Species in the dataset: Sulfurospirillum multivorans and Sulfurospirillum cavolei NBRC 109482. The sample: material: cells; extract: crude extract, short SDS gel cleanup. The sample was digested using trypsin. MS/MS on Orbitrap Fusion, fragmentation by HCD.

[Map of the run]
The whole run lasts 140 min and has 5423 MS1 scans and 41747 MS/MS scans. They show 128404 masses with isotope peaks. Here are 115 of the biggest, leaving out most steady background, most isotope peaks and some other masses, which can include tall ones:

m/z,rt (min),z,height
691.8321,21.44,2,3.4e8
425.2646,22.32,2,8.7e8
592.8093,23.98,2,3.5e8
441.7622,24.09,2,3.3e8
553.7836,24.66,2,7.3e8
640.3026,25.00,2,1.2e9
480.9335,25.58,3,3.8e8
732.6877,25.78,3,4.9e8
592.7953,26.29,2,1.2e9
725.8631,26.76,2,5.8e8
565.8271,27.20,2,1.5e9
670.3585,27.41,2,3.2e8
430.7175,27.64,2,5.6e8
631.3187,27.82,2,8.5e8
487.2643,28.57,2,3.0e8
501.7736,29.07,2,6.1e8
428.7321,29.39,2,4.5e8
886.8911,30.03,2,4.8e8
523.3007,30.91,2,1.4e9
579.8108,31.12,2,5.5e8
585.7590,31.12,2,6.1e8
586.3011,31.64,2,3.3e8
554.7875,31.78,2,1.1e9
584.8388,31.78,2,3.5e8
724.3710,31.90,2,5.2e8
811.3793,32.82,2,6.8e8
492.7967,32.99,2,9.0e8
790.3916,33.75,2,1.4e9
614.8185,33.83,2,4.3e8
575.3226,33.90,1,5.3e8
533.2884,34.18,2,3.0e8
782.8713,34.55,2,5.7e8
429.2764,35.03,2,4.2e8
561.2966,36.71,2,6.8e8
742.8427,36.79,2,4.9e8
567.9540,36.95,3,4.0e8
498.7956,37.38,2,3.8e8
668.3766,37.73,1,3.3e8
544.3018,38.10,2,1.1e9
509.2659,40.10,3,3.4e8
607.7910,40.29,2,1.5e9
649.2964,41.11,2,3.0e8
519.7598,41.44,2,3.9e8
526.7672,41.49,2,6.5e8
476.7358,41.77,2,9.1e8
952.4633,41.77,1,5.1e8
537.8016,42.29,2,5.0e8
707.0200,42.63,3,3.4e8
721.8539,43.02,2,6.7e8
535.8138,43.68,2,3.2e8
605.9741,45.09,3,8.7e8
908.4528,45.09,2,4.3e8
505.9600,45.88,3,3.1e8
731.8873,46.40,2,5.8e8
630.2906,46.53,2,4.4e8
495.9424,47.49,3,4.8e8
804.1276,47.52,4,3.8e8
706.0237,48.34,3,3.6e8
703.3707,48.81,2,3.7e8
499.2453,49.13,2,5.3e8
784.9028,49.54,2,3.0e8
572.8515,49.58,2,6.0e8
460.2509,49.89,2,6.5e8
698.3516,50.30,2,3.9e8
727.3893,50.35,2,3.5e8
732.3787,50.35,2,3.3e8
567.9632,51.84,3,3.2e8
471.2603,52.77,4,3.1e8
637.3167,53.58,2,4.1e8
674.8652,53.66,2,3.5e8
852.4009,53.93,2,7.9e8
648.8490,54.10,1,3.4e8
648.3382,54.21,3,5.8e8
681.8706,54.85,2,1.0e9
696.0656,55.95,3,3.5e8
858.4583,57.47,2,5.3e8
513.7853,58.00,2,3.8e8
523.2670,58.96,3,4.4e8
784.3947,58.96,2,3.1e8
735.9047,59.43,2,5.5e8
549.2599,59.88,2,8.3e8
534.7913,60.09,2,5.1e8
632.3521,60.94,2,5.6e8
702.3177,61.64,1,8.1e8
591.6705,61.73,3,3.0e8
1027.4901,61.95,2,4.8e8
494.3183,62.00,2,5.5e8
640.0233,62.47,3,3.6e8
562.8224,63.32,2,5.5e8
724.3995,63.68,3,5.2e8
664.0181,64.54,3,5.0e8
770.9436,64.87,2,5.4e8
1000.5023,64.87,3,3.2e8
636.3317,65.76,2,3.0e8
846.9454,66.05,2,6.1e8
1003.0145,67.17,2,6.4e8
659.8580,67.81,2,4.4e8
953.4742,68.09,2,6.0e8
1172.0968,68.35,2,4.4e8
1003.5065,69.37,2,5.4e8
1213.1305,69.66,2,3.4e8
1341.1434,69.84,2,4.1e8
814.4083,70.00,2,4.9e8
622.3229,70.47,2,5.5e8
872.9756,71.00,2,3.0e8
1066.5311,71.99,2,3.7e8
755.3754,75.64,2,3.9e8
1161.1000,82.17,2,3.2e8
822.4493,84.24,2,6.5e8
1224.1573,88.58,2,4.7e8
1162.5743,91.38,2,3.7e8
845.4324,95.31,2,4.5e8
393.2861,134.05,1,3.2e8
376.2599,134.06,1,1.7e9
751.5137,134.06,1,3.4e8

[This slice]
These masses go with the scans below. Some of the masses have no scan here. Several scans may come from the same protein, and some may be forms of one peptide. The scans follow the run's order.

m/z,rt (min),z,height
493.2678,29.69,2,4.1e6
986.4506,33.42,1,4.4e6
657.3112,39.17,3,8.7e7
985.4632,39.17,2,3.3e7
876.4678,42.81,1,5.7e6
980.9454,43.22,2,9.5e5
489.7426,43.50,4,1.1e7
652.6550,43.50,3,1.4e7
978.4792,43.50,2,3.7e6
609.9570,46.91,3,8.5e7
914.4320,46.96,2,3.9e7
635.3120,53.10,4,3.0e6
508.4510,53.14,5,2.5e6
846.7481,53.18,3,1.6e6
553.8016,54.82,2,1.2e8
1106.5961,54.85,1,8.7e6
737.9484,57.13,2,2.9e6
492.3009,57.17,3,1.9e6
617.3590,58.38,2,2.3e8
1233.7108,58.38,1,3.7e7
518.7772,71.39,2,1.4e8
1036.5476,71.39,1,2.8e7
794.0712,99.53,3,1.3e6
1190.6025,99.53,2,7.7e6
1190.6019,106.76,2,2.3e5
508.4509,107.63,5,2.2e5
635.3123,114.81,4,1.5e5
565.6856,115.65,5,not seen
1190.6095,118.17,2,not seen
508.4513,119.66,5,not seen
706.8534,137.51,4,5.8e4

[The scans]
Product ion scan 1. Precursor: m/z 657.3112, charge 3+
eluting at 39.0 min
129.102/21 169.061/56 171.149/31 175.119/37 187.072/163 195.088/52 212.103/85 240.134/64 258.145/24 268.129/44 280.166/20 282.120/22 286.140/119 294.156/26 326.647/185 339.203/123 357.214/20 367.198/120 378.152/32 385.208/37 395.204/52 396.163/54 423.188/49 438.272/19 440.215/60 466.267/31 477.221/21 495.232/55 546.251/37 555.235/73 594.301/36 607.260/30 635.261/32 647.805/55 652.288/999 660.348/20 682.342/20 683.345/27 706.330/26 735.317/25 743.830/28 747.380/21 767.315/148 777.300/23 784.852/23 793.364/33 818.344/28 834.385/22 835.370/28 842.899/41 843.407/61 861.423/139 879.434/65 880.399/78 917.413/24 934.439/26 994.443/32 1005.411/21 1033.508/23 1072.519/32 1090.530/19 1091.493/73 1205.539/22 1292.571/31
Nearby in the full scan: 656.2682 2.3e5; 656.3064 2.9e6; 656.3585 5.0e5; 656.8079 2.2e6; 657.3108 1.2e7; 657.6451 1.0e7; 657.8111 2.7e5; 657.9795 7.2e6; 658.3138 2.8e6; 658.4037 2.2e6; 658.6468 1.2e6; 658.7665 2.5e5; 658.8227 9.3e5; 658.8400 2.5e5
Annotated peaks:
b2-18: 169.06
y1: 175.12
b2: 187.07
int. GH: 195.09
int. NP: 212.10
a3: 258.15
b3-18: 268.13
int. GHS: 282.12
b3: 286.14
int. VGH: 294.16
y5^2: 326.65
a4: 357.21
b4-18: 367.20
b4: 385.21
y3: 395.20
int. GHSN: 396.16
int. PNLD: 440.22
b5-18: 466.27
y9^2: 546.25
y4: 555.24
y5-17: 635.26
y5: 652.29
b7-18: 660.35
y13-17^2: 735.32
y13^2: 743.83
b8-18: 747.38
y6: 767.32
y14-17^2: 784.85
y14^2: 793.36
y15-17^2: 834.39
y15^2: 842.90
y15^2 13C: 843.41
b9-18: 861.42
b9: 879.43
y7: 880.40
y8: 994.44
b11-18: 1072.52
b11: 1090.53
y9: 1091.49
y10: 1205.54
y11: 1292.57
What it could be:
#1 EGVVVGHSNPNLDPC(+57.02)GYR | 99%

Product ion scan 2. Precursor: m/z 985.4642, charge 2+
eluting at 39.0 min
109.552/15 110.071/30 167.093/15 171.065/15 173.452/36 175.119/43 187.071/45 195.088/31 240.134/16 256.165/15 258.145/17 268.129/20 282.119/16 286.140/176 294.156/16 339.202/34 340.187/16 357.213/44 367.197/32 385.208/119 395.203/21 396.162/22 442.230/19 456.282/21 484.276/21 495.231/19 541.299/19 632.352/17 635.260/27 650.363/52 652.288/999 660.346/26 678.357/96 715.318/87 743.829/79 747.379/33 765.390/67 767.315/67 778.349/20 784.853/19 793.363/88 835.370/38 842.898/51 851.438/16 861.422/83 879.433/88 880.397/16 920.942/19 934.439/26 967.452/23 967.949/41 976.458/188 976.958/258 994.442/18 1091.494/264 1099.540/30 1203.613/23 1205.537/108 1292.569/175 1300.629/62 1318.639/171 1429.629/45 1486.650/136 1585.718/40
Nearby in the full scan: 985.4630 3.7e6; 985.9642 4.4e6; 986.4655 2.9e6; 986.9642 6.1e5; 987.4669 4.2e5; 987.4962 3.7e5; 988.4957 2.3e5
The same neutral mass as scan 1, at another charge and at about the same time. The peaks in common include scan 1's y7, y8, y9, y10, y11, y13^2, y14^2 and y15^2.
Annotated peaks:
imm(H): 110.07
int. GH-28: 167.09
y1: 175.12
b2: 187.07
int. GH: 195.09
int. GVV: 256.17
a3: 258.15
b3-18: 268.13
int. GHS: 282.12
b3: 286.14
int. VGH: 294.16
a4: 357.21
b4-18: 367.20
b4: 385.21
y3: 395.20
int. GHSN: 396.16
a5: 456.28
b5: 484.28
b6: 541.30
y5-17: 635.26
a7: 650.36
y5: 652.29
b7-18: 660.35
b7: 678.36
y12^2: 715.32
y13^2: 743.83
b8-18: 747.38
b8: 765.39
y6: 767.32
y14-17^2: 784.85
y14^2: 793.36
y15^2: 842.90
a9: 851.44
b9-18: 861.42
b9: 879.43
y7: 880.40
y17^2: 920.94
p-18^2: 976.46
p-17^2: 976.96
y8: 994.44
y9: 1091.49
b12: 1203.61
y10: 1205.54
y11: 1292.57
b13-18: 1300.63
b13: 1318.64
y12: 1429.63
y13: 1486.65
y14: 1585.72
What it could be:
#1 EGVVVGHSNPNLDPC(+57.02)GYR | 99%

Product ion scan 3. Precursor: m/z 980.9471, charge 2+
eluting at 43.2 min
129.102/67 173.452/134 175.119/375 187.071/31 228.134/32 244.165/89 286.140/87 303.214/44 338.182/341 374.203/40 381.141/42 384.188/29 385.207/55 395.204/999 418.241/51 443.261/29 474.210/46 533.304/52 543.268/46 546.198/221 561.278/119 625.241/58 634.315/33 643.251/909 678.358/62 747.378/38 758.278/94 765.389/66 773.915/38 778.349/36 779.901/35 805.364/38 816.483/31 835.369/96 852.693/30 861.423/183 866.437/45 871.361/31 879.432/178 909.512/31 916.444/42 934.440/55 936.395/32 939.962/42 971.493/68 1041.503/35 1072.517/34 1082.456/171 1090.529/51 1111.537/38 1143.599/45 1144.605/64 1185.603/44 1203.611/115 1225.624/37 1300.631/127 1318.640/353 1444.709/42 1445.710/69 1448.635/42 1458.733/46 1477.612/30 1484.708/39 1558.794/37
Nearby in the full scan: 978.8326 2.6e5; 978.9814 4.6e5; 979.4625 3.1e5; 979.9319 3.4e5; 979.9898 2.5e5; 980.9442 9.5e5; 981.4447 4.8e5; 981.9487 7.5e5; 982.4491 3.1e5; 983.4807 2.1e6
Compared with scan 1, the neutral mass is about 9.03 Da lighter. Recurring here: that scan's b2, b3, b4, b9, b11, y1 and y3. Shifted by that mass: scan 1's y4 to 546.20, y5 to 643.25, y6 to 758.28, y7 to 871.36, y9 to 1082.46.
Annotated peaks:
y1: 175.12
b2: 187.07
int. NL: 228.13
b3: 286.14
y2: 338.18
b4: 385.21
y3: 395.20
y4: 546.20
y5: 643.25
b7: 678.36
b8-18: 747.38
y6: 758.28
b8: 765.39
b9-18: 861.42
y7: 871.36
b9: 879.43
b11-18: 1072.52
y9: 1082.46
b11: 1090.53
b12-18: 1185.60
b12: 1203.61
b13-18: 1300.63
b13: 1318.64
y13: 1477.61
What it could be:
#1 EGVVVGHSNPNLDPC(+47.98)GYR | 90%

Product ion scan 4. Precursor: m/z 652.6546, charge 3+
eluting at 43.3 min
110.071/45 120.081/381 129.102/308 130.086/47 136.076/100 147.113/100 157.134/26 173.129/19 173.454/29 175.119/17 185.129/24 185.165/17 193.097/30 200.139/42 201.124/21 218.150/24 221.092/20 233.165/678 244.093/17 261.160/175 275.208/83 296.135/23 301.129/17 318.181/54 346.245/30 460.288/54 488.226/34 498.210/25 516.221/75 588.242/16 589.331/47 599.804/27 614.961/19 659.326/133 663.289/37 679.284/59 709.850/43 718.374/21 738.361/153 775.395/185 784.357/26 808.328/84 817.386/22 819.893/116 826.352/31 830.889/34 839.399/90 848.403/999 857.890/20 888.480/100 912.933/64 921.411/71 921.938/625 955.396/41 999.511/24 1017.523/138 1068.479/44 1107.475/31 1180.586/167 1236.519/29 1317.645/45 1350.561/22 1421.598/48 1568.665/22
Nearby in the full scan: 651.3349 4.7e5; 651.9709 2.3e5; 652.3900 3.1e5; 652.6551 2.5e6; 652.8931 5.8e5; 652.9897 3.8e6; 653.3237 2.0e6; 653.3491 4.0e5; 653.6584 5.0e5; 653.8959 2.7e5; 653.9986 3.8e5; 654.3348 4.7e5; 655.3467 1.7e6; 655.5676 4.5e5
Annotated peaks:
imm(H): 110.07
imm(F): 120.08
y1-18: 129.10
y1-17: 130.09
imm(Y): 136.08
y1: 147.11
int. GY-28: 193.10
int. AK: 200.14
int. GY: 221.09
a2: 233.17
int. EN: 244.09
b2: 261.16
y2: 275.21
int. GTH: 296.14
int. HY: 301.13
b3: 318.18
y3: 346.25
y4: 460.29
y5: 589.33
y16^3: 614.96
y11^2: 659.33
y12^2: 709.85
y6: 718.37
y13^2: 738.36
y7: 775.40
y14^2: 819.89
y15-18^2: 839.40
y15^2: 848.40
y8: 888.48
y16-18^2: 912.93
y16^2: 921.94
y9-18: 999.51
y9: 1017.52
b9: 1068.48
y10: 1180.59
y11: 1317.65
What it could be:
#1 IFGYGTHYEIGEENAKK | 99%

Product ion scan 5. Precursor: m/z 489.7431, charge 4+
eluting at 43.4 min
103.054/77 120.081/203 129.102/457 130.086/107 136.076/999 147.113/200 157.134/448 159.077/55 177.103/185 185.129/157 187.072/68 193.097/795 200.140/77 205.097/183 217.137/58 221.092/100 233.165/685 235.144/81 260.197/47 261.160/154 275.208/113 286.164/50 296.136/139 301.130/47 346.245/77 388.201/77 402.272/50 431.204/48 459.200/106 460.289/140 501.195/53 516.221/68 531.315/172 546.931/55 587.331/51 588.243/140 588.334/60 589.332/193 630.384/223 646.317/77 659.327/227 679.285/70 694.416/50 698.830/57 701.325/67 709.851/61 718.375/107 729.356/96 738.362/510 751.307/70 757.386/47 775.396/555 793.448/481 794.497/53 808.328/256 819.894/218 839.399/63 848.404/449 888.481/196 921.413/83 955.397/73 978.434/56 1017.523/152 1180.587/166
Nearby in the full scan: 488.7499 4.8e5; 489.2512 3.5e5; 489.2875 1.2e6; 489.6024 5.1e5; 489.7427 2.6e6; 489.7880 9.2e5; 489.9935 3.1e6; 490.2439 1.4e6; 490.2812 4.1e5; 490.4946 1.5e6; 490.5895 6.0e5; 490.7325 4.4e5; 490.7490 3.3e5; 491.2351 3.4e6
The same neutral mass as scan 4, in a different charge state and at about the same time. The peaks in common include that scan's y8, y9, y10, y11^2, y12^2, y13^2, y14^2 and y15^2.
Annotated peaks:
imm(F): 120.08
y1-18: 129.10
y1-17: 130.09
imm(Y): 136.08
y1: 147.11
int. GT: 159.08
int. FG-28: 177.10
int. GE: 187.07
int. GY-28: 193.10
int. AK: 200.14
int. FG: 205.10
int. GY: 221.09
a2: 233.17
b2: 261.16
y2: 275.21
y5-18^2: 286.16
int. GTH: 296.14
int. HY: 301.13
y3: 346.25
y7^2: 388.20
int. YGTH: 459.20
y4: 460.29
y14^3: 546.93
y5: 589.33
y11^2: 659.33
y12^2: 709.85
y6: 718.38
y13-18^2: 729.36
y13^2: 738.36
y7-18: 757.39
y7: 775.40
y14^2: 819.89
y15-18^2: 839.40
y15^2: 848.40
y8: 888.48
y9: 1017.52
y10: 1180.59
What it could be:
#1 IFGYGTHYEIGEENAKK | 99%

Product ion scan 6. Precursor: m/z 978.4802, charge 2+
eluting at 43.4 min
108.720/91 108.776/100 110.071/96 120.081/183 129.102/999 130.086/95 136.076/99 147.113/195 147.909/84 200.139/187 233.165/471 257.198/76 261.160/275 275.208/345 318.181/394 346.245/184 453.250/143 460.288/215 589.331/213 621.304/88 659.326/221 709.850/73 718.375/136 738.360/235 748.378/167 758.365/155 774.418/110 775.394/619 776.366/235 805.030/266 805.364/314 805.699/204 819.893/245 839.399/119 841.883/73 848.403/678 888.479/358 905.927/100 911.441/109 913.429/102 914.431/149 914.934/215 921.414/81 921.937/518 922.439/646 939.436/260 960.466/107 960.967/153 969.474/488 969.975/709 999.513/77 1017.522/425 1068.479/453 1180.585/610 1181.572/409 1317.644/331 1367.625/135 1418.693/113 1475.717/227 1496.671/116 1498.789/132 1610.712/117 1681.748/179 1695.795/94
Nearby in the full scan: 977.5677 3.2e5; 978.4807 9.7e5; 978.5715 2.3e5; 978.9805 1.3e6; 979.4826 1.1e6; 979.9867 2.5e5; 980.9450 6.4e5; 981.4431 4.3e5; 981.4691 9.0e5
Same neutral mass as scan 5, in a different charge state and at about the same time. The peaks in common include scan 5's y8, y9, y10, y11^2, y12^2, y13^2, y14^2 and y15^2.
Annotated peaks:
imm(H): 110.07
imm(F): 120.08
y1-18: 129.10
y1-17: 130.09
imm(Y): 136.08
y1: 147.11
int. AK: 200.14
a2: 233.17
y2-18: 257.20
b2: 261.16
y2: 275.21
b3: 318.18
y3: 346.25
y4: 460.29
y5: 589.33
b6-18: 621.30
y11^2: 659.33
y12^2: 709.85
y6: 718.38
y13^2: 738.36
a7: 748.38
b7-18: 758.37
y7: 775.39
b7: 776.37
y14^2: 819.89
y15-18^2: 839.40
y15^2: 848.40
y8: 888.48
a8: 911.44
y16-17^2: 913.43
y16^2: 921.94
y16^2 13C: 922.44
b8: 939.44
p-18^2: 969.47
p-17^2: 969.98
y9-18: 999.51
y9: 1017.52
b9: 1068.48
y10: 1180.59
b10: 1181.57
y11: 1317.64
b12: 1367.63
y12: 1418.69
y13: 1475.72
b13: 1496.67
b14: 1610.71
b15: 1681.75
y15: 1695.80
What it could be:
#1 IFGYGTHYEIGEENAKK | 99%

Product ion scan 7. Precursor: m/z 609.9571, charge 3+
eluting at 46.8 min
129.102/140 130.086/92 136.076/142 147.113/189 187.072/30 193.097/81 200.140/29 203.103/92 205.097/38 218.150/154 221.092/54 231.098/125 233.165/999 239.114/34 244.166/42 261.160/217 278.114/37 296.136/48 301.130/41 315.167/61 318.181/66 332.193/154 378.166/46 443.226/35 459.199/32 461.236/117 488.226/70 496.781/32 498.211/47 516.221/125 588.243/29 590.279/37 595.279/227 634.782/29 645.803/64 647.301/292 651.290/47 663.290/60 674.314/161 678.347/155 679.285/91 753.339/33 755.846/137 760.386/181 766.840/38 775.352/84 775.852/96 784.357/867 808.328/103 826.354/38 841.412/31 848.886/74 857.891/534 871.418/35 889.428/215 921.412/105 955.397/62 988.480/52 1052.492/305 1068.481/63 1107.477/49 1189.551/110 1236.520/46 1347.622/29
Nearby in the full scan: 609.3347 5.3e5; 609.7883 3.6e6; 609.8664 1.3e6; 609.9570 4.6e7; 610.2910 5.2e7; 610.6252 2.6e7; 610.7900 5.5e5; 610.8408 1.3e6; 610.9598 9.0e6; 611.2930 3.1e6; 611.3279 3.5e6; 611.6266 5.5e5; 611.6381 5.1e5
Compared with scan 4, the neutral mass is about 128.09 Da lighter. The peaks in common include that scan's b2, b3, b9 and y1. Shifted by that mass: that scan's y3 to 218.15 (y2 here), y4 to 332.19 (y3 here), y5 to 461.24 (y4 here), y6 to 590.28 (y5 here), y7 to 647.30 (y6 here).
Annotated peaks:
y1-18: 129.10
y1-17: 130.09
imm(Y): 136.08
y1: 147.11
int. GE: 187.07
int. GY-28: 193.10
y2-18: 200.14
int. FG: 205.10
y2: 218.15
int. GY: 221.09
a2: 233.17
int. TH: 239.11
b2: 261.16
int. GYG: 278.11
int. GTH: 296.14
int. HY: 301.13
y3-17: 315.17
b3: 318.18
y3: 332.19
y4-18: 443.23
int. YGTH: 459.20
y4: 461.24
y5: 590.28
y10^2: 595.28
y11^2: 645.80
y6: 647.30
y12^2: 674.31
y13^2: 755.85
y7: 760.39
y14-18^2: 775.35
y14-18^2 13C: 775.85
y14^2: 784.36
y15-18^2: 848.89
y15^2: 857.89
y8-18: 871.42
y8: 889.43
y9: 1052.49
b9: 1068.48
y10: 1189.55
y12: 1347.62
What it could be:
#1 IFGYGTHYEIGEENAK | 99%

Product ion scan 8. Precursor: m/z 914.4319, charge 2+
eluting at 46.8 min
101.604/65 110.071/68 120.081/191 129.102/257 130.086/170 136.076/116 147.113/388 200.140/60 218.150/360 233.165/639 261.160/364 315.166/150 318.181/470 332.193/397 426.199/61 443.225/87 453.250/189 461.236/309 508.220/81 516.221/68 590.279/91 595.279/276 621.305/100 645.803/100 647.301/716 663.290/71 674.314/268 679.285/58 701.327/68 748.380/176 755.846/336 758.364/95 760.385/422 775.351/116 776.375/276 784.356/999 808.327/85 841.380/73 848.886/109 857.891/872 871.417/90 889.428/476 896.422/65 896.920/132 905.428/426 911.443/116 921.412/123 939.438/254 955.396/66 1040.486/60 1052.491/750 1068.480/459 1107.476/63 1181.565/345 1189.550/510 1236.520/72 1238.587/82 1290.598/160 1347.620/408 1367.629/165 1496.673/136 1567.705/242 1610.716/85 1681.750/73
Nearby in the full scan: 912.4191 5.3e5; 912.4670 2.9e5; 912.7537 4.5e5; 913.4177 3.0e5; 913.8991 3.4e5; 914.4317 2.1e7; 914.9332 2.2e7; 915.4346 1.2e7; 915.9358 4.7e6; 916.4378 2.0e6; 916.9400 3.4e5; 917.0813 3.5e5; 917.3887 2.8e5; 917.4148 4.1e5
The same neutral mass as scan 7, at another charge and at about the same time. The peaks in common include scan 7's y10, y10^2, y11^2, y12, y12^2, y13^2, y14^2 and y15^2.
Annotated peaks:
imm(H): 110.07
imm(F): 120.08
y1-18: 129.10
y1-17: 130.09
imm(Y): 136.08
y1: 147.11
y2-18: 200.14
y2: 218.15
a2: 233.17
b2: 261.16
y3-17: 315.17
b3: 318.18
y3: 332.19
y4-18: 443.23
y4: 461.24
y5: 590.28
y10^2: 595.28
b6-18: 621.31
y11^2: 645.80
y6: 647.30
y12^2: 674.31
a7: 748.38
y13^2: 755.85
b7-18: 758.36
y7: 760.39
y14-18^2: 775.35
b7: 776.38
y14^2: 784.36
b15^2: 841.38
y15-18^2: 848.89
y15^2: 857.89
y8-18: 871.42
y8: 889.43
p-18^2: 905.43
a8: 911.44
b8: 939.44
a9: 1040.49
y9: 1052.49
b9: 1068.48
b10: 1181.57
y10: 1189.55
b11: 1238.59
y11: 1290.60
y12: 1347.62
b12: 1367.63
b13: 1496.67
y14: 1567.71
b14: 1610.72
b15: 1681.75
What it could be:
#1 IFGYGTHYEIGEENAK | 99%

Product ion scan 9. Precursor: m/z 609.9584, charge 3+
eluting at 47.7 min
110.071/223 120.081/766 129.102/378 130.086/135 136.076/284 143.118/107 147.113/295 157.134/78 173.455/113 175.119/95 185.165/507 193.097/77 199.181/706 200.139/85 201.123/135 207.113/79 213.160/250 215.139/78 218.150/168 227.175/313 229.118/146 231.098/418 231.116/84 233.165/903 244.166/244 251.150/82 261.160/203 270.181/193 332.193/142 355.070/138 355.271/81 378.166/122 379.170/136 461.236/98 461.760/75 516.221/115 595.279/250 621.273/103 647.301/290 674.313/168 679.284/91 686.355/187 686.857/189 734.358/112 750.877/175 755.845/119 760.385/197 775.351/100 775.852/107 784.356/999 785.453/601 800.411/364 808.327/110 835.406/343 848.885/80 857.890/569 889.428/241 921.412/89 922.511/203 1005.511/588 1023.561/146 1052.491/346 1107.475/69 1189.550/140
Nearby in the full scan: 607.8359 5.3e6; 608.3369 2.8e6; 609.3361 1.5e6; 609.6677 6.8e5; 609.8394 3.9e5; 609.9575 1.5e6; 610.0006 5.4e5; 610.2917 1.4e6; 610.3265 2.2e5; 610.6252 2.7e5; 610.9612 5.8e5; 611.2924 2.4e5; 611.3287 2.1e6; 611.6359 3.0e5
The same precursor as scan 7. Recurring here: that scan's y8, y9, y10, y10^2, y12^2, y13^2, y14^2 and y15^2.
Annotated peaks:
imm(H): 110.07
imm(F): 120.08
y1-18: 129.10
y1-17: 130.09
imm(Y): 136.08
y1: 147.11
y2-18: 200.14
y2-17: 201.12
y2: 218.15
a2: 233.17
b2: 261.16
y3: 332.19
y4: 461.24
y10^2: 595.28
y6: 647.30
y12^2: 674.31
y13^2: 755.85
y7: 760.39
y14-18^2: 775.35
y14-18^2 13C: 775.85
y14^2: 784.36
y15-18^2: 848.89
y15^2: 857.89
y8: 889.43
y9: 1052.49
y10: 1189.55
What it could be:
#1 IFGYGTHYEIGEENAK | 99%

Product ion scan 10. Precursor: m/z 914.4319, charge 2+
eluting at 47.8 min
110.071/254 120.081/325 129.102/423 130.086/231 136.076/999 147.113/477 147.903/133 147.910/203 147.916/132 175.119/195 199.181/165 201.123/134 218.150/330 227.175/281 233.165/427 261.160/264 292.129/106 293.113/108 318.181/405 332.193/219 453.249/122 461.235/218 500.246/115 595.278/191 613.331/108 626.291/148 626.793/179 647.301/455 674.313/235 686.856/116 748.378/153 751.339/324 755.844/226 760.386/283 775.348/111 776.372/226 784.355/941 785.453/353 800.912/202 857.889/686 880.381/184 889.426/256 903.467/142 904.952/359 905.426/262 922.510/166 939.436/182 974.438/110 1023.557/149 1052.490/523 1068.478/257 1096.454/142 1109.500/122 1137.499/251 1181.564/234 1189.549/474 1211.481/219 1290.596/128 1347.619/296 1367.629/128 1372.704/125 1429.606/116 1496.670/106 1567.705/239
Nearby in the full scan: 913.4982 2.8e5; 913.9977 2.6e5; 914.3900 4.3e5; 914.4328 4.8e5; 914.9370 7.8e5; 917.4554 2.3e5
The same precursor as scan 8. The peaks in common include scan 8's y10^2, y11, y12, y12^2, y13^2, y14, y14^2 and y15^2.
Annotated peaks:
imm(H): 110.07
imm(F): 120.08
y1-18: 129.10
y1-17: 130.09
imm(Y): 136.08
y1: 147.11
y2-17: 201.12
y2: 218.15
a2: 233.17
b2: 261.16
int. YE: 293.11
b3: 318.18
y3: 332.19
y4: 461.24
y10^2: 595.28
y6: 647.30
y12^2: 674.31
a7: 748.38
y13^2: 755.84
y7: 760.39
y14-18^2: 775.35
b7: 776.37
y14^2: 784.36
y15^2: 857.89
y8: 889.43
p-18^2: 905.43
b8: 939.44
y9: 1052.49
b9: 1068.48
b10: 1181.56
y10: 1189.55
y11: 1290.60
y12: 1347.62
b12: 1367.63
b13: 1496.67
y14: 1567.71
What it could be:
#1 IFGYGTHYEIGEENAK | 99%

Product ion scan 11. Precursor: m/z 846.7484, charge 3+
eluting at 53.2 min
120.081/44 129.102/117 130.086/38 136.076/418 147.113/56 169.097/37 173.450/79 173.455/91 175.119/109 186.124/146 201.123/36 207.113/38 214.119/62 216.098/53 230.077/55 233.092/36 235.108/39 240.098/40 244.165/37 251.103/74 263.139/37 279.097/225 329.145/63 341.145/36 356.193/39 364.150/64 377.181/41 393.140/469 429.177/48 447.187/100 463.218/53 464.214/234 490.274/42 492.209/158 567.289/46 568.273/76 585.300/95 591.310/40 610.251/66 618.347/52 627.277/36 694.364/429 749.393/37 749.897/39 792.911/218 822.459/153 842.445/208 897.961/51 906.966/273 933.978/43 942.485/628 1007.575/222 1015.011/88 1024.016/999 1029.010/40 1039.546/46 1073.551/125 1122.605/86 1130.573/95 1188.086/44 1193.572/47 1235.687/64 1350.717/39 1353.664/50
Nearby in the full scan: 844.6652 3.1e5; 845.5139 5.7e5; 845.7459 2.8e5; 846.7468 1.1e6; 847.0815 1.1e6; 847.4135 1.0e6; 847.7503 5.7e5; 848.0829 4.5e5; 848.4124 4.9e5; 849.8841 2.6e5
Annotated peaks:
imm(F): 120.08
imm(Y): 136.08
y1: 175.12
int. GK: 186.12
int. YA-28: 207.11
int. NV: 214.12
int. DN: 230.08
int. YA: 235.11
a2: 251.10
int. VY: 263.14
b2: 279.10
int. DNV: 329.15
int. YAE: 364.15
int. NVY: 377.18
b3: 393.14
int. VYAE: 463.22
a4: 464.21
b4: 492.21
y11^2: 618.35
y6: 694.36
y13^2: 749.39
y13^2 13C: 749.90
y14^2: 792.91
y7: 822.46
y15^2: 842.45
y16-18^2: 897.96
y16^2: 906.97
y17-17^2: 933.98
y17^2: 942.49
y9: 1007.58
y18-18^2: 1015.01
y18^2: 1024.02
y19^2: 1073.55
y10: 1122.61
y20^2: 1130.57
y21^2: 1188.09
y11: 1235.69
y12: 1350.72
What it could be:
#1 YDNVYAEVSFDIDGKKPGHVER | 99%

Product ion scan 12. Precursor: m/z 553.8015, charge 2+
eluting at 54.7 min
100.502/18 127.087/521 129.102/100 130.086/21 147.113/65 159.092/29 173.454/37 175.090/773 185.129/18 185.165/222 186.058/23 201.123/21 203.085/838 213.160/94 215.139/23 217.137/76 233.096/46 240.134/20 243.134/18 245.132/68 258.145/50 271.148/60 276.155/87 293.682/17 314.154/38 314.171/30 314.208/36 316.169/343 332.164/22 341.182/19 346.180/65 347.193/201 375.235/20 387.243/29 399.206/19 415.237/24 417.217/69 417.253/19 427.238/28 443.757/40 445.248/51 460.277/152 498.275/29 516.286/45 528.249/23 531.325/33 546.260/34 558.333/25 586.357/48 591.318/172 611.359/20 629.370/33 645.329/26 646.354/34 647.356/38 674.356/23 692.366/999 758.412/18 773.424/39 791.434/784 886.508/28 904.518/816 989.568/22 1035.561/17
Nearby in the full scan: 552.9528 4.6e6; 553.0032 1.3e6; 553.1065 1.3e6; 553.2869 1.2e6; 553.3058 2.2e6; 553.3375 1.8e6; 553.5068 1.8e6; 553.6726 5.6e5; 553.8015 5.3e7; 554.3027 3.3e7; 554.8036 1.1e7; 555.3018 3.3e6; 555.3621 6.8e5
Annotated peaks:
y1-18: 129.10
y1-17: 130.09
y1: 147.11
a2: 175.09
int. LA: 185.13
int. LV-28: 185.17
int. VT: 201.12
b2: 203.09
int. LV: 213.16
int. ML-28: 217.14
int. TM: 233.10
int. ML: 245.13
y2-18: 258.15
y2: 276.16
int. VTM-18: 314.15
int. LAE: 314.17
int. LVT: 314.21
b3: 316.17
int. VTM: 332.16
int. TML: 346.18
y3: 347.19
a4: 387.24
b4: 415.24
int. TMLA: 417.22
y8-18^2: 443.76
int. MLVT: 445.25
y4: 460.28
b5-18: 498.28
b5: 516.29
y5: 591.32
y6-18: 674.36
y6: 692.37
y7-18: 773.42
y7: 791.43
y8-18: 886.51
y8: 904.52
y9: 1035.56
What it could be:
#1 AMLVTMLAEK | 99%

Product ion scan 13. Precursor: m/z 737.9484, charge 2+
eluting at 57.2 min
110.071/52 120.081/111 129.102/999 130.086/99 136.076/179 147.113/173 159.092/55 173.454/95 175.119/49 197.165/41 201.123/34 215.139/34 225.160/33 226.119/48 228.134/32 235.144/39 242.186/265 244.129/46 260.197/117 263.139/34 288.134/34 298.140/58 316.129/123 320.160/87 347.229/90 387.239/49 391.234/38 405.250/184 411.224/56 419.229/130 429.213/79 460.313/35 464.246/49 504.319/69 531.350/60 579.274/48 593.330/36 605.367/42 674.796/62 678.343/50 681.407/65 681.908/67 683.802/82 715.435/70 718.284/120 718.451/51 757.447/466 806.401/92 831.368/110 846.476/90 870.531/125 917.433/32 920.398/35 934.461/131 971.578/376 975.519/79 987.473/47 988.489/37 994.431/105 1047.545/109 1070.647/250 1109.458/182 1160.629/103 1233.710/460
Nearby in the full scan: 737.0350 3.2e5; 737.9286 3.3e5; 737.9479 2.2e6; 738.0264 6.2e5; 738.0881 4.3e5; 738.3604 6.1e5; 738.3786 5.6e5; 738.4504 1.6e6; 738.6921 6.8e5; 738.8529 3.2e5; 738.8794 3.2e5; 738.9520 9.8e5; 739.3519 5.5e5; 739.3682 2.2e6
Annotated peaks:
y1-18: 129.10
y1-17: 130.09
imm(Y): 136.08
y1: 147.11
int. VT: 201.12
int. TL: 215.14
b2-17: 225.16
int. YV-28: 235.14
b2: 242.19
y2: 260.20
int. YV: 263.14
int. PEA: 298.14
y3: 347.23
b3-18: 387.24
int. KYV: 391.23
b3: 405.25
int. LPEA: 411.22
y4: 460.31
b4: 504.32
y5: 531.35
b5: 605.37
y12^2: 681.41
y12^2 13C: 681.91
b6: 718.45
y7: 757.45
y8: 870.53
y9: 971.58
y10: 1070.65
y11: 1233.71
What it could be:
#1 LKYVTLPEAISLK | 99%
Likely also present: WELLQQVDTSTR (2+, m/z 738.38): y1 175.12, b2 316.13, b3 429.21, y4 464.25, y5 579.27, y6 678.34, y7 806.40, y8 934.46, y9 1047.55, y10 1160.63

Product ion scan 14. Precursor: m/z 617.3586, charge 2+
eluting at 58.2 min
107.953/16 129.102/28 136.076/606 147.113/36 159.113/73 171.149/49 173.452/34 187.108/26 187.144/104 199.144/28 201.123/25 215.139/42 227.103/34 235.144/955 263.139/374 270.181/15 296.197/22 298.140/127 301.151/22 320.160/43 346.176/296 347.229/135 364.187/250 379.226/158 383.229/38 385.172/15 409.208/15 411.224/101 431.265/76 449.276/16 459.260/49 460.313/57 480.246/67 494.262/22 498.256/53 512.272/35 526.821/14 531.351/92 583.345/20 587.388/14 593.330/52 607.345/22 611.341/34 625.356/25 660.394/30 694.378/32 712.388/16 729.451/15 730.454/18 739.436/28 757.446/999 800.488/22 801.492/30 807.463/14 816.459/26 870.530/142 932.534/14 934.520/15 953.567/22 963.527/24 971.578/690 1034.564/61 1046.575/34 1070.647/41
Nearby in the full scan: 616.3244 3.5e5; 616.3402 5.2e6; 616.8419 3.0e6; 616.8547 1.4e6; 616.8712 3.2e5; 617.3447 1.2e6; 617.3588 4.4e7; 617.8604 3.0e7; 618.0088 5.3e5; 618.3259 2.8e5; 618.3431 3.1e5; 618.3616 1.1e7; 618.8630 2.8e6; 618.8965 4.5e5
Compared with scan 13, the neutral mass is about 241.18 Da lighter. Recurring here: scan 13's y1, y3, y4, y5, y7, y8, y9 and y10. Moved by the same mass: that scan's b4 to 263.14 (b2 here), b5 to 364.19 (b3 here).
Annotated peaks:
y1-18: 129.10
imm(Y): 136.08
y1: 147.11
int. TL-28: 187.14
int. VT: 201.12
int. TL: 215.14
int. PE: 227.10
a2: 235.14
b2: 263.14
int. PEA: 298.14
b3-18: 346.18
y3: 347.23
b3: 364.19
y7^2: 379.23
int. LPEA: 411.22
b4-18: 459.26
y4: 460.31
int. PEAIS: 498.26
y10-18^2: 526.82
y5: 531.35
int. PEAISL: 611.34
y6: 660.39
y7-18: 739.44
y7: 757.45
y8: 870.53
y9-18: 953.57
y9: 971.58
y10: 1070.65
What it could be:
#1 YVTLPEAISLK | 99%

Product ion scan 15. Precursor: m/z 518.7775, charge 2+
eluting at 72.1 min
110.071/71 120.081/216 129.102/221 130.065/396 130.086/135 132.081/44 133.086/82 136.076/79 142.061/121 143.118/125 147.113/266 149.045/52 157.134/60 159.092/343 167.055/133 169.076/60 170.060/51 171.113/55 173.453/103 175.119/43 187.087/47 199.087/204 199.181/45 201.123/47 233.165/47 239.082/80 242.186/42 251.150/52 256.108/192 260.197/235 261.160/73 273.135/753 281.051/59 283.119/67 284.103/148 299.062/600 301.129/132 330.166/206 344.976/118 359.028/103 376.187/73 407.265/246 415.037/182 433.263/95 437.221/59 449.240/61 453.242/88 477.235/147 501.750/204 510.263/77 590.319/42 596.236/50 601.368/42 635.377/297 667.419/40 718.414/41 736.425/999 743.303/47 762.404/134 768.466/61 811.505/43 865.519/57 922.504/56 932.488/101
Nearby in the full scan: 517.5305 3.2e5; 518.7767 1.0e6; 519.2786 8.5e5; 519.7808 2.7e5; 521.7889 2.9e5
Annotated peaks:
imm(F): 120.08
y1-18: 129.10
y1-17: 130.09
y1: 147.11
imm(W): 159.09
int. IF-28: 233.17
y2-18: 242.19
y2: 260.20
int. IF: 261.16
a2: 273.14
b2-18: 283.12
b2-17: 284.10
b2: 301.13
int. TDI: 330.17
int. DIF: 376.19
y3: 407.27
y7-17^2: 453.24
int. TDIF: 477.24
p-17^2: 510.26
y5: 635.38
y6-18: 718.41
y6: 736.43
y7: 922.50
What it could be:
#1 NWTDIFLK | 99%

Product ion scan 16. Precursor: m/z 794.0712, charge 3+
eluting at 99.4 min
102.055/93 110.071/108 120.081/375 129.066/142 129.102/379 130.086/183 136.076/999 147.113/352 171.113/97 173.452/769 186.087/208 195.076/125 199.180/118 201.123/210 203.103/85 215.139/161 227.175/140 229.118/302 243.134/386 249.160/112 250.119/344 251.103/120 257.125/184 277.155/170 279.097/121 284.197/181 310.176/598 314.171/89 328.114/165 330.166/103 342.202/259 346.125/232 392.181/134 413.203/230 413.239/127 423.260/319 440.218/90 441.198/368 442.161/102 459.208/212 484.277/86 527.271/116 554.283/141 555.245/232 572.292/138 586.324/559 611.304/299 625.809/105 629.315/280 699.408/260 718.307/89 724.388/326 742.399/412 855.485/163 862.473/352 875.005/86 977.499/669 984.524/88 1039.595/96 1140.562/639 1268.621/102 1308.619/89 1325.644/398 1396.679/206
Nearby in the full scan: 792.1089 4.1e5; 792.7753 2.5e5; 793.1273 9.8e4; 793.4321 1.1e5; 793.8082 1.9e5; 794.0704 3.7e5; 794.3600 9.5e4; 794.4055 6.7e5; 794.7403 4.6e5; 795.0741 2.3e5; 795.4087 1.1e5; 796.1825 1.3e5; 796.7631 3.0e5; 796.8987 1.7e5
Annotated peaks:
a1: 102.06
int. AG: 129.07
y1-18: 129.10
y1-17: 130.09
imm(Y): 136.08
y1: 147.11
int. LG: 171.11
int. GQ: 186.09
int. LL-28: 199.18
int. DL-28: 201.12
a2: 203.10
int. LE-28: 215.14
int. LL: 227.18
int. DL: 229.12
int. LE: 243.13
int. YL-28: 249.16
int. YD-28: 251.10
int. AGQ: 257.13
int. YL: 277.16
int. YD: 279.10
int. LLG: 284.20
y2: 310.18
int. LEA: 314.17
b3-18: 328.11
int. TDL: 330.17
int. DLL: 342.20
b3: 346.13
int. DYL: 392.18
int. GLLE: 413.24
y3: 423.26
int. YLY: 440.22
b4-18: 441.20
int. YDY: 442.16
b4: 459.21
b5-18: 554.28
int. YDYL: 555.25
b5: 572.29
y4: 586.32
b6-18: 611.30
y9-18^2: 625.81
b6: 629.32
y5: 699.41
b7-18: 724.39
b7: 742.40
b8: 855.49
y6: 862.47
y7: 977.50
b9: 984.52
y8: 1140.56
y9: 1268.62
y10-17: 1308.62
y10: 1325.64
y11: 1396.68
What it could be:
#1 ETDLLGLLEAGQYDYLYIYK | 99%

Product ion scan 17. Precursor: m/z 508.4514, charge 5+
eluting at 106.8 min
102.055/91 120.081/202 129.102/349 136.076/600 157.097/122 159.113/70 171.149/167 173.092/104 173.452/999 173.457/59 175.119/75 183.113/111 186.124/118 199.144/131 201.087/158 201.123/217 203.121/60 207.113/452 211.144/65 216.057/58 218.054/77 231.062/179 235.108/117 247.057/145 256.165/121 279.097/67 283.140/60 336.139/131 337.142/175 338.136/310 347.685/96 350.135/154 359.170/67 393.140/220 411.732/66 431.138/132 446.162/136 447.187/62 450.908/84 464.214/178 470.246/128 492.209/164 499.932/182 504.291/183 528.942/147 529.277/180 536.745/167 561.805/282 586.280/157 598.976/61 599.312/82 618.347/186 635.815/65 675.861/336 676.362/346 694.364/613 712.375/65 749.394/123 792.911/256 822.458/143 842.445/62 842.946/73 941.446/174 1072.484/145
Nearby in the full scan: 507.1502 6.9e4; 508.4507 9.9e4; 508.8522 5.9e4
Same neutral mass as scan 11, in a different charge state, but 54 min later. Recurring here: that scan's b4, y1, y6, y7, y11^2, y13^2, y14^2 and y15^2.
Annotated peaks:
imm(E): 102.06
imm(F): 120.08
imm(Y): 136.08
y1: 175.12
b2: 279.10
y6^2: 347.69
int. SFD: 350.14
b3: 393.14
y7^2: 411.73
y12^3: 450.91
a4: 464.21
b4: 492.21
y13^3: 499.93
y9^2: 504.29
y14^3: 528.94
y14^3 13C: 529.28
y10^2: 561.81
y11^2: 618.35
y12^2: 675.86
y12^2 13C: 676.36
y6: 694.36
y13^2: 749.39
y14^2: 792.91
y7: 822.46
y15^2: 842.45
y15^2 13C: 842.95
What it could be:
#1 YDNVYAEVSFDIDGKKPGHVER | 99%

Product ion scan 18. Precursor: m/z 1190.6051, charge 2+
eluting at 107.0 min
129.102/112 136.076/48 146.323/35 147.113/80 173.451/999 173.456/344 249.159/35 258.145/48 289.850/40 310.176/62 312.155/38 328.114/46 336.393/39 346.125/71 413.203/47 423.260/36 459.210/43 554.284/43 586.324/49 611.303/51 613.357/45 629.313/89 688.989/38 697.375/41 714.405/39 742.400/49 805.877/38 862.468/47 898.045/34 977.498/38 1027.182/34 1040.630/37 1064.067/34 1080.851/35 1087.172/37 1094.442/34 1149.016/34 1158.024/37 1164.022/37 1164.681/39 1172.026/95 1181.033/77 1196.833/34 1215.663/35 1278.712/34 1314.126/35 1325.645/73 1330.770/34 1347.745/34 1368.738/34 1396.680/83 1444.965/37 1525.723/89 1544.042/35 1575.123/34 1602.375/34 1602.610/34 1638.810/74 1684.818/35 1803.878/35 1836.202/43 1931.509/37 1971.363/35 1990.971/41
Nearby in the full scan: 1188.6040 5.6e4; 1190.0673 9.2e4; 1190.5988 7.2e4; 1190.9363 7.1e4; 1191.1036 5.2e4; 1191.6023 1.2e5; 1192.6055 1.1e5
Same neutral mass as scan 16, in a different charge state, but 8 min later. The peaks in common include scan 16's y1, y2, y3, y4, y6, y7, y10 and y11.
Annotated peaks:
y1-18: 129.10
imm(Y): 136.08
y1: 147.11
y2: 310.18
b3-18: 328.11
b3: 346.13
y3: 423.26
b4: 459.21
b5-18: 554.28
y4: 586.32
b6-18: 611.30
b6: 629.31
a7: 714.41
b7: 742.40
y6: 862.47
y7: 977.50
y10: 1325.65
y11: 1396.68
y12: 1525.72
y13: 1638.81
What it could be:
#1 ETDLLGLLEAGQYDYLYIYK | 99%

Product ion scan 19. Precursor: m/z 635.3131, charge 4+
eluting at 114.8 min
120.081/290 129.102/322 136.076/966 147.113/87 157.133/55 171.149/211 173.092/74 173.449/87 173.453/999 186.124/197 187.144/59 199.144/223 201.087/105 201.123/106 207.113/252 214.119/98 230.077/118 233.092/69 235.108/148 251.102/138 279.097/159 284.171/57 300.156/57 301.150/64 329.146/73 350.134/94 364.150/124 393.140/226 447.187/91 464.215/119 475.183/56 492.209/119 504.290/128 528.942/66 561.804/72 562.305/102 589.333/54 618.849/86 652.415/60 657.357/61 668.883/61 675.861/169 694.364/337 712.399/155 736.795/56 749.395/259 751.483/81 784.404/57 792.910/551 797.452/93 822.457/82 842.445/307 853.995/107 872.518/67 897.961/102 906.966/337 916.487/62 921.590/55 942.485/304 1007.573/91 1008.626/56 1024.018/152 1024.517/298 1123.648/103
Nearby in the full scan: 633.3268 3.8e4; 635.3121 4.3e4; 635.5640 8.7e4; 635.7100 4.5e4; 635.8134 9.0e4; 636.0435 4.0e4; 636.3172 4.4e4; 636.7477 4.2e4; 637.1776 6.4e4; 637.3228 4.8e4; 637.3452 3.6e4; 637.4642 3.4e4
The same neutral mass as scan 11, in a different charge state, but 62 min later. Shared peaks include that scan's y7, y9, y13^2, y14^2, y15^2, y16^2, y17^2 and y18^2.
Annotated peaks:
imm(F): 120.08
imm(Y): 136.08
int. AE-28: 173.09
int. GK: 186.12
int. AE: 201.09
int. YA-28: 207.11
int. NV: 214.12
int. DN: 230.08
int. YA: 235.11
a2: 251.10
b2: 279.10
int. AEV: 300.16
int. DGK: 301.15
int. DNV: 329.15
int. SFD: 350.13
int. YAE: 364.15
b3: 393.14
a4: 464.22
b4-17: 475.18
b4: 492.21
y9^2: 504.29
y14^3: 528.94
y10^2: 561.80
y12^2: 675.86
y6: 694.36
y13^2: 749.40
y14-17^2: 784.40
y14^2: 792.91
y7: 822.46
y15^2: 842.45
y16-18^2: 897.96
y16^2: 906.97
y17^2: 942.49
y9: 1007.57
y18^2: 1024.02
y18^2 13C: 1024.52
What it could be:
#1 YDNVYAEVSFDIDGKKPGHVER | 99%

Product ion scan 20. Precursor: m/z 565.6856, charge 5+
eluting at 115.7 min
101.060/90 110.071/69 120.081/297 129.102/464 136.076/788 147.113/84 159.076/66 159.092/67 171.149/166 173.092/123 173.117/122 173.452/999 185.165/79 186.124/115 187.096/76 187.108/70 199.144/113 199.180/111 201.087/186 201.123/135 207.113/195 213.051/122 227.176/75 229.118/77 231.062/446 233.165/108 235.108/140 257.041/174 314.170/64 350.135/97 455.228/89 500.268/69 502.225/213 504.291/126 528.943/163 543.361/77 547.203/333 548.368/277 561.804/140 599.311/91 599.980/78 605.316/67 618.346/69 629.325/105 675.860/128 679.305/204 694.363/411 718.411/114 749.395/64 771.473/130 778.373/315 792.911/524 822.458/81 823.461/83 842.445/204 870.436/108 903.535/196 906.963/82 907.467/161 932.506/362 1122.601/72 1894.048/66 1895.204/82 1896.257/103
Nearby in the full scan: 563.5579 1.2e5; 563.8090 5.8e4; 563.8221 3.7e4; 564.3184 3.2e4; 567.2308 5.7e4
Against scan 11, this peptide measures about 286.17 Da heavier. Shared peaks include that scan's y6, y7, y10, y11^2, y13^2, y14^2, y15^2 and y16^2. Moved by the same mass: that scan's b3 to 679.31 (b6 here), b4 to 778.37 (b7 here).
Annotated peaks:
imm(H): 110.07
imm(F): 120.08
imm(Y): 136.08
b2: 159.08
int. SFD: 350.14
y9^2: 504.29
y14^3: 528.94
y10^2: 561.80
y11^2: 618.35
y12^2: 675.86
b6: 679.31
y6: 694.36
y13^2: 749.40
b7: 778.37
y14^2: 792.91
y7: 822.46
y7 13C: 823.46
y15^2: 842.45
y16^2: 906.96
y16^2 13C: 907.47
y10: 1122.60
What it could be:
#1 SAKYDNVYAEVSFDIDGKKPGHVER | 99%

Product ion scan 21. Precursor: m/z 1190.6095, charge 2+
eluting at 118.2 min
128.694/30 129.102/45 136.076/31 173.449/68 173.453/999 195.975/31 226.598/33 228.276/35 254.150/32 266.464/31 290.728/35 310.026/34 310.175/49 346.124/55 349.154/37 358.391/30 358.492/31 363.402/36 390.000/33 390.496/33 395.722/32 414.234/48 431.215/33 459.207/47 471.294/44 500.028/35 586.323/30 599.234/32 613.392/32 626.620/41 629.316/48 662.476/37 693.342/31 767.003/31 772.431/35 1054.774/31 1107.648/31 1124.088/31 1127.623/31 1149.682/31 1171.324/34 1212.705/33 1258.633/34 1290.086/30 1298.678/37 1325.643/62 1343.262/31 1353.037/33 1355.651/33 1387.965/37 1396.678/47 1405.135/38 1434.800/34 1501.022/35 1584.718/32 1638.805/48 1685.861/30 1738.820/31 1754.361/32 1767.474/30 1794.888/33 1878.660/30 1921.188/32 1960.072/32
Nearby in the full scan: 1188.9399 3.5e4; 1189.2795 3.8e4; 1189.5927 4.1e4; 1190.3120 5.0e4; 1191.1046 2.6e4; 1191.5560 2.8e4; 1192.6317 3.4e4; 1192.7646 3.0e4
Same precursor as scan 18, but 11 min later. Recurring here: scan 18's b3, b4, b6, y2, y4, y10, y11 and y13.
Annotated peaks:
y1-18: 129.10
imm(Y): 136.08
y2: 310.18
b3: 346.12
a4: 431.22
b4: 459.21
y4: 586.32
b6: 629.32
y10: 1325.64
y11: 1396.68
y13: 1638.81
b16: 1794.89
What it could be:
#1 ETDLLGLLEAGQYDYLYIYK | 90%

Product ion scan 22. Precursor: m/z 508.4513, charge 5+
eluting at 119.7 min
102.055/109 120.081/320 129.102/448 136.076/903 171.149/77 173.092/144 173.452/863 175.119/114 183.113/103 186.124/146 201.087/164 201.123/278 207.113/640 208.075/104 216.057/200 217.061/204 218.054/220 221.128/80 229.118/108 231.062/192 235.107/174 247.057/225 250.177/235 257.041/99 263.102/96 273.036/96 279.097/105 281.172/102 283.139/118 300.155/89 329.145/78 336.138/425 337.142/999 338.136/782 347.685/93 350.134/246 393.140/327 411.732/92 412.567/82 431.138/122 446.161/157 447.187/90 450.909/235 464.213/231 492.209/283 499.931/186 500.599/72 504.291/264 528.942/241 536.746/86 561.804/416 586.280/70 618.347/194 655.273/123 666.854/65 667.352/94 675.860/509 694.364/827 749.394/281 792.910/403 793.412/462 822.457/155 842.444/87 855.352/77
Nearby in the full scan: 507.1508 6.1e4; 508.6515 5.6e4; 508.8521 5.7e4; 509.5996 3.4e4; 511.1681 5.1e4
Same precursor as scan 17, but 13 min later. Recurring here: that scan's y11^2, y12^2, y12^3, y13^2, y13^3, y14^2, y14^3 and y15^2.
Annotated peaks:
imm(E): 102.06
imm(F): 120.08
imm(Y): 136.08
int. AE-28: 173.09
y1: 175.12
int. GK: 186.12
int. AE: 201.09
int. EV-28: 201.12
int. YA-28: 207.11
int. EV: 229.12
int. YA: 235.11
int. FD: 263.10
b2: 279.10
int. AEV: 300.16
int. DNV: 329.15
y6^2: 347.69
int. SFD: 350.13
b3: 393.14
y7^2: 411.73
y11^3: 412.57
y12^3: 450.91
a4: 464.21
b4: 492.21
y13^3: 499.93
y9^2: 504.29
y14^3: 528.94
y10^2: 561.80
y11^2: 618.35
b5: 655.27
y12-18^2: 666.85
y12-17^2: 667.35
y12^2: 675.86
y6: 694.36
y13^2: 749.39
y14^2: 792.91
y14^2 13C: 793.41
y7: 822.46
y15^2: 842.44
b7: 855.35
What it could be:
#1 YDNVYAEVSFDIDGKKPGHVER | 99%

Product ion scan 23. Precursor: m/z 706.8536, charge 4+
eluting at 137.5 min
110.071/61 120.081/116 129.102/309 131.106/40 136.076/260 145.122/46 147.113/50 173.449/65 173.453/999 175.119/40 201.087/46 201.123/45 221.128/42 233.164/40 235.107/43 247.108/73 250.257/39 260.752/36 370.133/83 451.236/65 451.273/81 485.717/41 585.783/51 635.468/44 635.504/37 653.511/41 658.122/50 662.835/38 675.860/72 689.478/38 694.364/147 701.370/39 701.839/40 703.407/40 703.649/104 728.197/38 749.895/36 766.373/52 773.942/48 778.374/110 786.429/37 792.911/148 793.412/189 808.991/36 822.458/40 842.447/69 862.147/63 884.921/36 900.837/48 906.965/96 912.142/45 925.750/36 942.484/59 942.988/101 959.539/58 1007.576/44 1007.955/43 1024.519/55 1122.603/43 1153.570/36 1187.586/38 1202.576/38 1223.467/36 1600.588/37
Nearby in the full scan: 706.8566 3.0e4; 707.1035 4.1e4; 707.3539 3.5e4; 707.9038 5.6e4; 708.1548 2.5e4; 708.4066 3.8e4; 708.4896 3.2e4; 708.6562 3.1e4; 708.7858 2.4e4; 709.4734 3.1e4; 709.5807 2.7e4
Same neutral mass as scan 20, in a different charge state, but 22 min later. The peaks in common include that scan's b7, y6, y7, y10, y12^2, y14^2, y15^2 and y16^2.
Annotated peaks:
imm(H): 110.07
imm(F): 120.08
imm(Y): 136.08
y1: 175.12
y12^2: 675.86
y6: 694.36
b7: 778.37
y14^2: 792.91
y14^2 13C: 793.41
y7: 822.46
y15^2: 842.45
y16^2: 906.97
y17^2: 942.48
y17^2 13C: 942.99
y9: 1007.58
y10: 1122.60
b22-18^2: 1202.58
What it could be:
#1 SAKYDNVYAEVSFDIDGKKPGHVER | 90%

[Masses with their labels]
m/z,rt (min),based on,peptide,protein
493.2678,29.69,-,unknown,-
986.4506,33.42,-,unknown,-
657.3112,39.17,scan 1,EGVVVGHSNPNLDPC(+57.02)GYR,"Extracellular solute-binding protein, family 1 (A0AA86ANI4)"
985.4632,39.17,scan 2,EGVVVGHSNPNLDPC(+57.02)GYR,"Extracellular solute-binding protein, family 1 (A0AA86ANI4)"
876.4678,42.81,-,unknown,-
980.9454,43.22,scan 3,EGVVVGHSNPNLDPC(+47.98)GYR,"Extracellular solute-binding protein, family 1 (A0AA86ANI4)"
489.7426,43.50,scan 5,IFGYGTHYEIGEENAKK,"Extracellular solute-binding protein, family 1 (A0AA86ANI4)"
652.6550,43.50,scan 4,IFGYGTHYEIGEENAKK,"Extracellular solute-binding protein, family 1 (A0AA86ANI4)"
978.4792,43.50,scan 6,IFGYGTHYEIGEENAKK,"Extracellular solute-binding protein, family 1 (A0AA86ANI4)"
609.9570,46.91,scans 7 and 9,IFGYGTHYEIGEENAK,"Extracellular solute-binding protein, family 1 (A0AA86ANI4)"
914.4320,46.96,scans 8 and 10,IFGYGTHYEIGEENAK,"Extracellular solute-binding protein, family 1 (A0AA86ANI4)"
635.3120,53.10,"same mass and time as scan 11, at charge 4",YDNVYAEVSFDIDGKKPGHVER,"Extracellular solute-binding protein, family 1 (A0AA86ANI4)"
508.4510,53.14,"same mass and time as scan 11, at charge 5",YDNVYAEVSFDIDGKKPGHVER,"Extracellular solute-binding protein, family 1 (A0AA86ANI4)"
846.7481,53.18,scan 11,YDNVYAEVSFDIDGKKPGHVER,"Extracellular solute-binding protein, family 1 (A0AA86ANI4)"
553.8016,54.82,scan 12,AMLVTMLAEK,"Extracellular solute-binding protein, family 1 (A0AA86ANI4)"
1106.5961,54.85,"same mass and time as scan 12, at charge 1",AMLVTMLAEK,"Extracellular solute-binding protein, family 1 (A0AA86ANI4)"
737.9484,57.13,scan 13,LKYVTLPEAISLK,"Extracellular solute-binding protein, family 1 (A0AA86ANI4)"
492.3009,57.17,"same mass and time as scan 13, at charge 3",LKYVTLPEAISLK,"Extracellular solute-binding protein, family 1 (A0AA86ANI4)"
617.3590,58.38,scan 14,YVTLPEAISLK,"Extracellular solute-binding protein, family 1 (A0AA86ANI4)"
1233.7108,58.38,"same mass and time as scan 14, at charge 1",YVTLPEAISLK,"Extracellular solute-binding protein, family 1 (A0AA86ANI4)"
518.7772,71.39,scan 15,NWTDIFLK,"Extracellular solute-binding protein, family 1 (A0AA86ANI4)"
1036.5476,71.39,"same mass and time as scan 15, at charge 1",NWTDIFLK,"Extracellular solute-binding protein, family 1 (A0AA86ANI4)"
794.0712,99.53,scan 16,ETDLLGLLEAGQYDYLYIYK,"Extracellular solute-binding protein, family 1 (A0AA86ANI4)"
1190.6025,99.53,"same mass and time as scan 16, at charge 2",ETDLLGLLEAGQYDYLYIYK,"Extracellular solute-binding protein, family 1 (A0AA86ANI4)"
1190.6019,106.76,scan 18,ETDLLGLLEAGQYDYLYIYK,"Extracellular solute-binding protein, family 1 (A0AA86ANI4)"
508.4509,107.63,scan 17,YDNVYAEVSFDIDGKKPGHVER,"Extracellular solute-binding protein, family 1 (A0AA86ANI4)"
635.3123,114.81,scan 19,YDNVYAEVSFDIDGKKPGHVER,"Extracellular solute-binding protein, family 1 (A0AA86ANI4)"
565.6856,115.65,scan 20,SAKYDNVYAEVSFDIDGKKPGHVER,"Extracellular solute-binding protein, family 1 (A0AA86ANI4)"
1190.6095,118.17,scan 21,ETDLLGLLEAGQYDYLYIYK,"Extracellular solute-binding protein, family 1 (A0AA86ANI4)"
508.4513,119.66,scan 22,YDNVYAEVSFDIDGKKPGHVER,"Extracellular solute-binding protein, family 1 (A0AA86ANI4)"
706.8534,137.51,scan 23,SAKYDNVYAEVSFDIDGKKPGHVER,"Extracellular solute-binding protein, family 1 (A0AA86ANI4)"

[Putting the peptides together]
- Scans 1, 2, 3, 4, 5, 6, 7, 8, 9, 10, 11, 12, 13, 14, 15, 16, 17, 18, 19, 20, 21, 22 and 23: 10 peptides of Extracellular solute-binding protein, family 1 (SMUL_2868, A0AA86ANI4). These scans cover residues 119-154, 165-181, 188-207 and 215-252 of its 316 residues.